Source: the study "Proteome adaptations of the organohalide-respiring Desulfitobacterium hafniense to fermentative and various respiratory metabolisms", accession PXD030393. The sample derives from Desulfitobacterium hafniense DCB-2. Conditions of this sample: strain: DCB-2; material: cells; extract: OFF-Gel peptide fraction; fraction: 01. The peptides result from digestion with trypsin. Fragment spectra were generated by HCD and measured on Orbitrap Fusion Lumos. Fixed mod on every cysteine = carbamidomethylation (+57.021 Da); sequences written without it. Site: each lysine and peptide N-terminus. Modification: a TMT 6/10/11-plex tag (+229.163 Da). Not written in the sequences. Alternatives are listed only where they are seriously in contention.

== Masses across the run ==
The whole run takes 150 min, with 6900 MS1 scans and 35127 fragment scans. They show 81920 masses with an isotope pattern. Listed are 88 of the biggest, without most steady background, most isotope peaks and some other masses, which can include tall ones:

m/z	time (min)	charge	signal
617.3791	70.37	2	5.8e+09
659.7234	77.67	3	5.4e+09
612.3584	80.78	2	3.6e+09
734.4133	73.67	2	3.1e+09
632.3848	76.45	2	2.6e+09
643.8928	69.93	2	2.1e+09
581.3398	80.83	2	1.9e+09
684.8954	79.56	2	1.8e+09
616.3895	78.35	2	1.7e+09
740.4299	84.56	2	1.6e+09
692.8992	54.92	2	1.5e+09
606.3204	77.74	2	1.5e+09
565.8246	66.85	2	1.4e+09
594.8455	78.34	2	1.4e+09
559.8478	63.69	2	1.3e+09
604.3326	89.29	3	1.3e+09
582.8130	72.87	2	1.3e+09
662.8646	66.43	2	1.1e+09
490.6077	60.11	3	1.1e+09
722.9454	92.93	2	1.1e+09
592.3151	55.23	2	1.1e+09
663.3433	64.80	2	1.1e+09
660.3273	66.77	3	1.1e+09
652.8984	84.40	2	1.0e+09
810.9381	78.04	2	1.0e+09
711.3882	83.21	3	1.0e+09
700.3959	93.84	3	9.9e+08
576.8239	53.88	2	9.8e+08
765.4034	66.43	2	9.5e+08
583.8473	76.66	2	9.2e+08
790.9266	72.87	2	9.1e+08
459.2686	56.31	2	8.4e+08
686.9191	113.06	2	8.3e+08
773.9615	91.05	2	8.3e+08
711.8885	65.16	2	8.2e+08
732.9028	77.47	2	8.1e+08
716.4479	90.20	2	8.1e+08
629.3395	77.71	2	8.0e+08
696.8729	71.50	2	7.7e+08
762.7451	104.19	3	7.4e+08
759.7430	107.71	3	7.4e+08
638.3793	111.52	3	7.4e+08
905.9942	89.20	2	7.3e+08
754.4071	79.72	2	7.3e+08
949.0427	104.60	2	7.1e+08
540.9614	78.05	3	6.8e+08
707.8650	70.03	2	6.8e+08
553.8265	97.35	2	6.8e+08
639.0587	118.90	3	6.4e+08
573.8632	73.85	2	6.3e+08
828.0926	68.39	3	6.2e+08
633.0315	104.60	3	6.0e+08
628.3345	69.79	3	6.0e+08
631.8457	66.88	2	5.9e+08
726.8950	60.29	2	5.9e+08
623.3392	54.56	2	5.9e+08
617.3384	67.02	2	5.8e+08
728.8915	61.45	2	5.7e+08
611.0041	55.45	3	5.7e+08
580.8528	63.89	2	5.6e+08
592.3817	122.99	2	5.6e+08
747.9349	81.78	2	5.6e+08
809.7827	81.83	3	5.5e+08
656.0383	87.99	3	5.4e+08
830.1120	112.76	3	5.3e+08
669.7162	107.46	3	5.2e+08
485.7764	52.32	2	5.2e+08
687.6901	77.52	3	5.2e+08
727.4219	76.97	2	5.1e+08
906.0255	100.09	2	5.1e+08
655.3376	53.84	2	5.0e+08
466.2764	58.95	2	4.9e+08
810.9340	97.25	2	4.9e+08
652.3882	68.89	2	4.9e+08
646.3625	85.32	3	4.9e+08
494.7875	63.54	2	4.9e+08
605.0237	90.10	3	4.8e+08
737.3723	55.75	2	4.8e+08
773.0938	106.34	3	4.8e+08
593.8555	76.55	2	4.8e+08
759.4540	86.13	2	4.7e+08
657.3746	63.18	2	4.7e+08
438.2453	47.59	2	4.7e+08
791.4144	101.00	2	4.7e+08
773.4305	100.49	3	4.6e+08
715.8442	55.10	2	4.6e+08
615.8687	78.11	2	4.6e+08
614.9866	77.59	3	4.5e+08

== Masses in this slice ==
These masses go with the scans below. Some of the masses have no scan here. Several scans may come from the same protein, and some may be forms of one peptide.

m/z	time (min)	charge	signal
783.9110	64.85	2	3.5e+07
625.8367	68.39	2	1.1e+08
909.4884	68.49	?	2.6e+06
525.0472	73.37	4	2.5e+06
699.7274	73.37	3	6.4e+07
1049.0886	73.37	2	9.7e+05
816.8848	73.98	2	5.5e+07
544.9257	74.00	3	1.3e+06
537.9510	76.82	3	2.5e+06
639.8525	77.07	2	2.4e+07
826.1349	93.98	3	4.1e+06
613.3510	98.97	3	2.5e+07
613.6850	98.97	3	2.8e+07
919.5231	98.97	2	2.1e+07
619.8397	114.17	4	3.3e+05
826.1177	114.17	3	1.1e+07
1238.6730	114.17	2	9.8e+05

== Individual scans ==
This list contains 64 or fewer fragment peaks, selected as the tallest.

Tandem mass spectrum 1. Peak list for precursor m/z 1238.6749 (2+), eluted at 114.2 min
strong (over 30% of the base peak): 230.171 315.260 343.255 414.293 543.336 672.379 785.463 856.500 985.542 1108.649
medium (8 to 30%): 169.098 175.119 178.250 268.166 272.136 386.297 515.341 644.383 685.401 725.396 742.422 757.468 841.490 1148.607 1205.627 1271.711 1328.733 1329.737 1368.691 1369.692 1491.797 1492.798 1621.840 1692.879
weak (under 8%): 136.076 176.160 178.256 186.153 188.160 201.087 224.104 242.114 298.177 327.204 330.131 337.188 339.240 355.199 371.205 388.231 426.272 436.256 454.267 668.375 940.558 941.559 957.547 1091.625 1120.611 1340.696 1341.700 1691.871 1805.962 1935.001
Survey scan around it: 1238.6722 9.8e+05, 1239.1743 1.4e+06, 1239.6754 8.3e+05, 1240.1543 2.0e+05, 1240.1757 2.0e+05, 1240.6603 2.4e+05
Top hit: IAEEIAEYGYPAVVGPSLVNR - 0.99
Peak assignments: 175.119 is y1; 388.231 is y3; 685.401 is y6; 742.422 is y7; 841.490 is y8; 940.558 is y9; 1108.649 is y11; 1271.711 is y12; 1328.733 is y13; 1491.797 is y14; 1691.871 is y16; 343.255 is b1; 414.293 is b2; 543.336 is b3; 672.379 is b4; 785.463 is b5; 856.500 is b6; 985.542 is b7; 1148.607 is b8; 1205.627 is b9; 1368.691 is b10; 272.136 is y2-NH3; 371.205 is y3-NH3; 668.375 is y6-NH3; 725.396 is y7-NH3; 1091.625 is y11-NH3; 315.260 is a1; 386.297 is a2; 515.341 is a3; 644.383 is a4; 757.468 is a5; 957.547 is a7; 1120.611 is a8; 1340.696 is a10; 169.098 is int(PA); 201.087 is int(AE); 224.104 is int(GPS-H2O); 242.114 is int(GPS); 268.166 is int(PAV); 298.177 is int(PSL); 327.204 is int(LVN); 330.131 is int(AEE); 355.199 is int(GPSL); 136.076 is imm Y; 230.171 is intact tag; 941.559 is y9 isotope; 1329.737 is y13 isotope; 1341.700 is a10 isotope; 1369.692 is b10 isotope

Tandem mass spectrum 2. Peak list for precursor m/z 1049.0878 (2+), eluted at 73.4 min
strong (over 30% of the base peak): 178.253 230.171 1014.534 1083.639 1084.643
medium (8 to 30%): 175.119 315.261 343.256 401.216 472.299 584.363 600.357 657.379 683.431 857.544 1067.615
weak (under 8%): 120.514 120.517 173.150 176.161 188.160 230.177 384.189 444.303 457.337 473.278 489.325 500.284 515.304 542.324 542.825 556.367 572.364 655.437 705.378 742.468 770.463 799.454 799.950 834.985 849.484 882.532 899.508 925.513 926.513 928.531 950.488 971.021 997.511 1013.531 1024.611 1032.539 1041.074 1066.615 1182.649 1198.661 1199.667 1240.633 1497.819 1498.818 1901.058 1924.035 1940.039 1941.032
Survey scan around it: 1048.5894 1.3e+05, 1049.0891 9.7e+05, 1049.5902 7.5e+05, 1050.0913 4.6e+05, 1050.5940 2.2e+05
Top hit: LEQGIEDPEKVPER - 0.99
Peak assignments: 175.119 is y1; 401.216 is y3; 500.284 is y4; 857.544 is y5; 1083.639 is y7; 542.324 is y7 2+; 1198.661 is y8; 1497.819 is y11; 343.256 is b1; 472.299 is b2; 600.357 is b3; 657.379 is b4; 770.463 is b5; 899.508 is b6; 1014.534 is b7; 1240.633 is b9; 799.454 is b10 2+; 384.189 is y3-NH3; 1066.615 is y7-NH3; 997.511 is b7-NH3; 315.261 is a1; 444.303 is a2; 572.364 is a3; 742.468 is a5; 457.337 is int(KV); 584.363 is int(PEK); 683.431 is int(PEKV); 230.171 is intact tag; 542.825 is y7 2+ isotope; 1084.643 is y7 isotope; 1498.818 is y11 isotope

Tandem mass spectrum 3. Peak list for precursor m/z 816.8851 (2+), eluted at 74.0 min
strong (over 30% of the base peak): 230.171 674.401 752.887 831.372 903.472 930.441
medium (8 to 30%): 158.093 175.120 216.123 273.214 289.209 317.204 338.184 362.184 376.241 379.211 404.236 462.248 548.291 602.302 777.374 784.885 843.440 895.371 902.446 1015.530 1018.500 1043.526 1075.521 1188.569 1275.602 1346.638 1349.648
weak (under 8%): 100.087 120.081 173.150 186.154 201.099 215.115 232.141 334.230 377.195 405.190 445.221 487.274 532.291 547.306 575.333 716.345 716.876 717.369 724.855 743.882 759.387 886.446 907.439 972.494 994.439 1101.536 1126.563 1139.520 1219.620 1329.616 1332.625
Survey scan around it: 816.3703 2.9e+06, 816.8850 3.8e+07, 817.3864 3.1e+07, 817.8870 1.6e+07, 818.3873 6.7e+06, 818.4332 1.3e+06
Top hit: SSM[+15.9949]DNDVIM[+15.9949]FGR - 0.99
Peak assignments: 175.120 is y1; 232.141 is y2; 379.211 is y3; 317.204 is b1; 404.236 is b2; 895.371 is b6; 994.439 is b7; 158.093 is y1-NH3; 215.115 is y2-NH3; 362.184 is y3-NH3; 462.248 is y4-CH4SO; 575.333 is y5-CH4SO; 674.401 is y6-CH4SO; 903.472 is y8-CH4SO; 1018.500 is y9-CH4SO; 487.274 is b3-CH4SO; 602.302 is b4-CH4SO; 716.345 is b5-CH4SO; 831.372 is b6-CH4SO; 930.441 is b7-CH4SO; 1043.526 is b8-CH4SO; 289.209 is a1; 376.241 is a2; 784.885 is p-CH4SO 2+; 120.081 is imm F; 230.171 is intact tag

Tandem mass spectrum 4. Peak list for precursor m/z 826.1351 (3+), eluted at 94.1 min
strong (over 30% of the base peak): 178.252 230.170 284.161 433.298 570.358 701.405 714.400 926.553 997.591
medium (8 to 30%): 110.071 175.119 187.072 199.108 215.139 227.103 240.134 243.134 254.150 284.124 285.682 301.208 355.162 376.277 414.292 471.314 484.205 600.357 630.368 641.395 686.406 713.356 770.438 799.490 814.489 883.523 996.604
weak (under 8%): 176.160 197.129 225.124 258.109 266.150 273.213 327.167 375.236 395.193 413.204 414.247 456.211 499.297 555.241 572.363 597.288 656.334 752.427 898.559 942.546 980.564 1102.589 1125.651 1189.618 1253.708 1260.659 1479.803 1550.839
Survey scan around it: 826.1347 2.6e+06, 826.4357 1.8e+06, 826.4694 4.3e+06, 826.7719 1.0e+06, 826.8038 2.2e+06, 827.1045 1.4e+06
Top hit: ALGENLVAPEGAEIIEAHGK - 0.99
Peak assignments: 376.277 is y1; 433.298 is y2; 570.358 is y3; 285.682 is y3 2+; 641.395 is y4; 770.438 is y5; 883.523 is y6; 996.604 is y7; 1125.651 is y8; 1253.708 is y10; 1479.803 is y12; 1550.839 is y13; 301.208 is b1; 414.292 is b2; 471.314 is b3; 600.357 is b4; 714.400 is b5; 926.553 is b7; 997.591 is b8; 752.427 is y5-H2O; 980.564 is b8-NH3; 273.213 is a1; 572.363 is a4; 686.406 is a5; 898.559 is a7; 187.072 is int(GE); 199.108 is int(PE-CO); 215.139 is int(EI-CO); 225.124 is int(EI-H2O); 227.103 is int(PE); 243.134 is int(EI); 258.109 is int(EGA); 284.124 is int(PEG); 355.162 is int(APEG); 484.205 is int(PEGAE); 597.288 is int(PEGAEI); 110.071 is imm H; 230.170 is intact tag

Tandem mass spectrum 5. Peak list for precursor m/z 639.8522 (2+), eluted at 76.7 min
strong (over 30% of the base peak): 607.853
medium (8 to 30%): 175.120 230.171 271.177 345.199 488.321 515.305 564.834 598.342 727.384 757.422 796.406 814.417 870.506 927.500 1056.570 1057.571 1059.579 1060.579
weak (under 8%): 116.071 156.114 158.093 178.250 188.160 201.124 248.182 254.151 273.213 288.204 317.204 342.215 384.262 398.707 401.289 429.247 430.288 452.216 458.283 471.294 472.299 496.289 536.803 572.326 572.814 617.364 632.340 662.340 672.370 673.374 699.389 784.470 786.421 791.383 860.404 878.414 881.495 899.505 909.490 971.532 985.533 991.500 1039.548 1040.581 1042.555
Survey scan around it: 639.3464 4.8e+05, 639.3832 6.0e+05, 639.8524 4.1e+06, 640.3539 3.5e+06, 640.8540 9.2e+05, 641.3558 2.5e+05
Top hit: DLGM[+15.9949]ESLIR - 0.99
Peak assignments: 175.120 is y1; 288.204 is y2; 401.289 is y3; 488.321 is y4; 617.364 is y5; 345.199 is b1; 458.283 is b2; 515.305 is b3; 662.340 is b4; 791.383 is b5; 878.414 is b6; 991.500 is b7; 158.093 is y1-NH3; 271.177 is y2-NH3; 384.262 is y3-NH3; 471.294 is y4-NH3; 757.422 is y7-CH4SO; 870.506 is y8-CH4SO; 598.342 is b4-CH4SO; 727.384 is b5-CH4SO; 814.417 is b6-CH4SO; 860.404 is b6-H2O; 927.500 is b7-CH4SO; 1040.581 is b8-CH4SO; 317.204 is a1; 430.288 is a2; 607.853 is p-CH4SO 2+; 230.171 is intact tag

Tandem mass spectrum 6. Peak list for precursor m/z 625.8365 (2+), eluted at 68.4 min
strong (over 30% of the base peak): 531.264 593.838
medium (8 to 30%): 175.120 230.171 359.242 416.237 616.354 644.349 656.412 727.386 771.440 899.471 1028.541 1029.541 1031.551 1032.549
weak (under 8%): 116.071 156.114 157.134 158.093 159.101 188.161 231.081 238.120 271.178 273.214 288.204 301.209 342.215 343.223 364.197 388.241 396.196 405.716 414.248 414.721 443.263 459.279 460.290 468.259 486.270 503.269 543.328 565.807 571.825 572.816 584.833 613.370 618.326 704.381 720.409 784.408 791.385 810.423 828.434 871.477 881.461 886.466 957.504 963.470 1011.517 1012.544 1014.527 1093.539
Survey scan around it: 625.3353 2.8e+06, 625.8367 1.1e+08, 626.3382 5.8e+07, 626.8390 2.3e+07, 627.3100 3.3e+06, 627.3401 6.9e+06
Top hit: ADDIM[+15.9949]TAIR - 0.99
Peak assignments: 175.120 is y1; 288.204 is y2; 359.242 is y3; 460.290 is y4; 720.409 is y6; 301.209 is b1; 416.237 is b2; 531.264 is b3; 644.349 is b4; 791.385 is b5; 963.470 is b7; 158.093 is y1-NH3; 271.178 is y2-NH3; 342.215 is y3-NH3; 443.263 is y4-NH3; 543.328 is y5-CH4SO; 656.412 is y6-CH4SO; 771.440 is y7-CH4SO; 886.466 is y8-CH4SO; 727.386 is b5-CH4SO; 828.434 is b6-CH4SO; 899.471 is b7-CH4SO; 273.214 is a1; 388.241 is a2; 503.269 is a3; 616.354 is a4; 593.838 is p-CH4SO 2+; 230.171 is intact tag

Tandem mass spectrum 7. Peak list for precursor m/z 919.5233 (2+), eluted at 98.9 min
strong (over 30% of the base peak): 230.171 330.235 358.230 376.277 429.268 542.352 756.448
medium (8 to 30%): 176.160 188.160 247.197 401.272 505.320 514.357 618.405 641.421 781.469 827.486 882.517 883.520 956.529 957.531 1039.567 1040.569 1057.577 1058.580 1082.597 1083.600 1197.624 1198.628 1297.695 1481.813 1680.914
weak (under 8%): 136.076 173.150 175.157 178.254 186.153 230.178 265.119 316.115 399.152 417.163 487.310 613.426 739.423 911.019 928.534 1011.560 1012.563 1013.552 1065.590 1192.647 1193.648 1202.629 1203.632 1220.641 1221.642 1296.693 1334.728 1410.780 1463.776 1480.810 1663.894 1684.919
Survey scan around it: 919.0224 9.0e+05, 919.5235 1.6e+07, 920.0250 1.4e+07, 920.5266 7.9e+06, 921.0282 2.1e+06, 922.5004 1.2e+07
Top hit: QALVDAETYLEK - 0.99
Peak assignments: 376.277 is y1; 505.320 is y2; 618.405 is y3; 781.469 is y4; 882.517 is y5; 1011.560 is y6; 1082.597 is y7; 1197.624 is y8; 1296.693 is y9; 1480.810 is y11; 358.230 is b1; 429.268 is b2; 542.352 is b3; 641.421 is b4; 756.448 is b5; 827.486 is b6; 956.529 is b7; 1057.577 is b8; 1220.641 is b9; 487.310 is y2-H2O; 739.423 is b5-NH3; 1039.567 is b8-H2O; 1202.629 is b9-H2O; 330.235 is a1; 401.272 is a2; 514.357 is a3; 613.426 is a4; 928.534 is a7; 1192.647 is a9; 265.119 is int(TY); 316.115 is int(DAE); 417.163 is int(DAET); 136.076 is imm Y; 230.171 is intact tag; 883.520 is y5 isotope; 957.531 is b7 isotope; 1012.563 is y6 isotope; 1040.569 is b8-H2O isotope; 1058.580 is b8 isotope; 1083.600 is y7 isotope

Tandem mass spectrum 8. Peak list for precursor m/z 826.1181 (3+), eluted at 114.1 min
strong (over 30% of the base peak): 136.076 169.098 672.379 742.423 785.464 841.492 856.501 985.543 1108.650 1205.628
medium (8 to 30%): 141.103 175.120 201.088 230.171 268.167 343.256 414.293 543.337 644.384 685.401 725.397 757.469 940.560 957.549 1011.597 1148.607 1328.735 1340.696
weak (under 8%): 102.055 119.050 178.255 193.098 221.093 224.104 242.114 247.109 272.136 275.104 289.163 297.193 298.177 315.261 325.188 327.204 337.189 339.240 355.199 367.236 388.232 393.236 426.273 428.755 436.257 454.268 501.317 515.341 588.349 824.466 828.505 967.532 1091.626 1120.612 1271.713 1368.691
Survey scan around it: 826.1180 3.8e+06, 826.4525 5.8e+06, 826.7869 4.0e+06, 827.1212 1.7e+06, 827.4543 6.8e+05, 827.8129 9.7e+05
The same neutral mass as scan 1, in a different charge state and at about the same time. The peaks in common include that scan's y3, y6, y7, y8, y9, y11, y12 and y13.
Top hit: IAEEIAEYGYPAVVGPSLVNR - 0.99
Peak assignments: 175.120 is y1; 289.163 is y2; 388.232 is y3; 501.317 is y4; 588.349 is y5; 685.401 is y6; 742.423 is y7; 841.492 is y8; 940.560 is y9; 1011.597 is y10; 1108.650 is y11; 1271.713 is y12; 1328.735 is y13; 343.256 is b1; 414.293 is b2; 543.337 is b3; 672.379 is b4; 785.464 is b5; 856.501 is b6; 985.543 is b7; 1148.607 is b8; 1205.628 is b9; 1368.691 is b10; 272.136 is y2-NH3; 725.397 is y7-NH3; 824.466 is y8-NH3; 1091.626 is y11-NH3; 967.532 is b7-H2O; 315.261 is a1; 515.341 is a3; 644.384 is a4; 757.469 is a5; 828.505 is a6; 957.549 is a7; 1120.612 is a8; 1340.696 is a10; 141.103 is int(PA-CO); 169.098 is int(PA); 193.098 is int(YG-CO); 201.088 is int(AE); 221.093 is int(YG); 224.104 is int(GPS-H2O); 242.114 is int(GPS); 268.167 is int(PAV); 298.177 is int(PSL); 327.204 is int(LVN); 355.199 is int(GPSL); 367.236 is int(PAVV); 102.055 is imm E; 136.076 is imm Y; 230.171 is intact tag

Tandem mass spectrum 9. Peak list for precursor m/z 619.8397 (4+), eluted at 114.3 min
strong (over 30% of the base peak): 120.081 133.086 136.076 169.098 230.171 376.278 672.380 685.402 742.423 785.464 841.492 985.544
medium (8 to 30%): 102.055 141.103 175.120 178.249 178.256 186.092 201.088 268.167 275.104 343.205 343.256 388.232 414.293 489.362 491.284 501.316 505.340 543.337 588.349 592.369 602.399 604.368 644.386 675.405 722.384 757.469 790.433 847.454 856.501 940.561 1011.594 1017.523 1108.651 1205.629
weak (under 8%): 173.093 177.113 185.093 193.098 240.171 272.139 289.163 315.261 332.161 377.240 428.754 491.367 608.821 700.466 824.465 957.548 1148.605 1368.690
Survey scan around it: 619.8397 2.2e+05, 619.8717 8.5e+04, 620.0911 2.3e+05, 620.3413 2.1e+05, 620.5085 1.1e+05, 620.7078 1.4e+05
Same neutral mass as scan 8, at another charge and at about the same time. The peaks in common include scan 8's y4, y5, y6, y7, y8, y9, y10 and y11.
Top hit: IAEEIAEYGYPAVVGPSLVNR - 0.99
Peak assignments: 175.120 is y1; 289.163 is y2; 388.232 is y3; 501.316 is y4; 588.349 is y5; 685.402 is y6; 343.205 is y6 2+; 742.423 is y7; 841.492 is y8; 940.561 is y9; 1011.594 is y10; 1108.651 is y11; 343.256 is b1; 414.293 is b2; 543.337 is b3; 672.380 is b4; 785.464 is b5; 856.501 is b6; 985.544 is b7; 1148.605 is b8; 1205.629 is b9; 1368.690 is b10; 272.139 is y2-NH3; 824.465 is y8-NH3; 315.261 is a1; 644.386 is a4; 757.469 is a5; 957.548 is a7; 141.103 is int(PA-CO); 169.098 is int(PA); 173.093 is int(AE-CO); 185.093 is int(PS); 201.088 is int(AE); 268.167 is int(PAV); 332.161 is int(YPA); 102.055 is imm E; 136.076 is imm Y; 230.171 is intact tag

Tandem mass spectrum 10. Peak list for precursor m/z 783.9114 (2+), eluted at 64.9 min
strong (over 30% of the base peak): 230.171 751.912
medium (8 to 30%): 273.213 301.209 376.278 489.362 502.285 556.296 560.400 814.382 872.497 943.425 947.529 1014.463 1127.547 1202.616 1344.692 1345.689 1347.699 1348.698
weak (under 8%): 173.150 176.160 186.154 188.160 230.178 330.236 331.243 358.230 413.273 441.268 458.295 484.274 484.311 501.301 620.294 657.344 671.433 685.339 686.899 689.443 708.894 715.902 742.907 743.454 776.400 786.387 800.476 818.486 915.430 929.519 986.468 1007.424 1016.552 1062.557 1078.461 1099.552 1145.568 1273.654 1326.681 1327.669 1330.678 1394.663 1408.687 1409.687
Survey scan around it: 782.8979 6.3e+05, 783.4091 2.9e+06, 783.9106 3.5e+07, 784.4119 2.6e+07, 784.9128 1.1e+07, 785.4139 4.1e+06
Top hit: AGM[+15.9949]DEEEALK - 0.99
Peak assignments: 376.278 is y1; 489.362 is y2; 560.400 is y3; 689.443 is y4; 818.486 is y5; 947.529 is y6; 1062.557 is y7; 301.209 is b1; 358.230 is b2; 620.294 is b4; 1007.424 is b7; 1078.461 is b8; 671.433 is y4-H2O; 800.476 is y5-H2O; 929.519 is y6-H2O; 1202.616 is y9-CH4SO; 441.268 is b3-CH4SO; 556.296 is b4-CH4SO; 685.339 is b5-CH4SO; 814.382 is b6-CH4SO; 943.425 is b7-CH4SO; 1014.463 is b8-CH4SO; 1127.547 is b9-CH4SO; 273.213 is a1; 330.236 is a2; 751.912 is p-CH4SO 2+; 230.171 is intact tag

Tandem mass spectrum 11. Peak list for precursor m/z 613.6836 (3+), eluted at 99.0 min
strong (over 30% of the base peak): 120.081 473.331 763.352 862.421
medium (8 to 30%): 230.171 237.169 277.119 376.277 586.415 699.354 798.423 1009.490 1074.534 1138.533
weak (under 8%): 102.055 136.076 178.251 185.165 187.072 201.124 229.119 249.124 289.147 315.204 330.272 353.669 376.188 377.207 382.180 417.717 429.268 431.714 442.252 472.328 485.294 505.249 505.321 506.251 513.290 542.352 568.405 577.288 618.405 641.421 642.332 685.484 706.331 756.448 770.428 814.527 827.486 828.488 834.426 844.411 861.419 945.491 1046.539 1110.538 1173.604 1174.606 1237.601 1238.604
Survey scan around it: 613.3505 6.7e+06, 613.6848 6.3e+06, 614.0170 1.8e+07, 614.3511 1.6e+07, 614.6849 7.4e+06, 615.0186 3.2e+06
Top hit: QALVDAETYLEK at M+1 - 0.85 or another sequence or form - 0.15
Peak assignments: 376.277 is y1; 505.321 is y2; 618.405 is y3; 429.268 is b2; 542.352 is b3; 641.421 is b4; 756.448 is b5; 827.486 is b6; 102.055 is imm E; 136.076 is imm Y; 230.171 is intact tag; 828.488 is b6 isotope

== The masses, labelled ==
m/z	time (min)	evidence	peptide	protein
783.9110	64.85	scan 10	AGM[+15.9949]DEEEALK	Amidohydrolase (B8G2C7)
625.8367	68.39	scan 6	ADDIM[+15.9949]TAIR	Amidohydrolase (B8G2C7)
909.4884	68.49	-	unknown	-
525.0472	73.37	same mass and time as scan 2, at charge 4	LEQGIEDPEKVPER	Amidohydrolase (B8G2C7)
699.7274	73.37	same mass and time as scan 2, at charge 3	LEQGIEDPEKVPER	Amidohydrolase (B8G2C7)
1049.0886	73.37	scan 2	LEQGIEDPEKVPER	Amidohydrolase (B8G2C7)
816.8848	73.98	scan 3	SSM[+15.9949]DNDVIM[+15.9949]FGR	Uncharacterized protein (B8G0P4)
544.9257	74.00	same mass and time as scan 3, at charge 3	SSM[+15.9949]DNDVIM[+15.9949]FGR	Uncharacterized protein (B8G0P4)
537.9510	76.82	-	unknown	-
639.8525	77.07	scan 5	DLGM[+15.9949]ESLIR	Amidohydrolase (B8G2C7)
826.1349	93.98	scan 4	ALGENLVAPEGAEIIEAHGK	Amidohydrolase (B8G2C7)
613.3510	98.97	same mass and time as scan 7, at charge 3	QALVDAETYLEK	Amidohydrolase (B8G2C7)
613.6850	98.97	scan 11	QALVDAETYLEK at M+1	Amidohydrolase (B8G2C7)
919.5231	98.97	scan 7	QALVDAETYLEK	Amidohydrolase (B8G2C7)
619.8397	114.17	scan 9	IAEEIAEYGYPAVVGPSLVNR	Amidohydrolase (B8G2C7)
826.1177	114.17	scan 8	IAEEIAEYGYPAVVGPSLVNR	Amidohydrolase (B8G2C7)
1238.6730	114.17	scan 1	IAEEIAEYGYPAVVGPSLVNR	Amidohydrolase (B8G2C7)

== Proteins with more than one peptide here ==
- Scans 1, 2, 4, 5, 6, 7, 8, 9, 10 and 11: 7 peptides of Amidohydrolase (Dhaf_1389, B8G2C7). These scans cover residues 35-54, 183-217, 232-240, 260-280 and 327-336 of its 389 residues.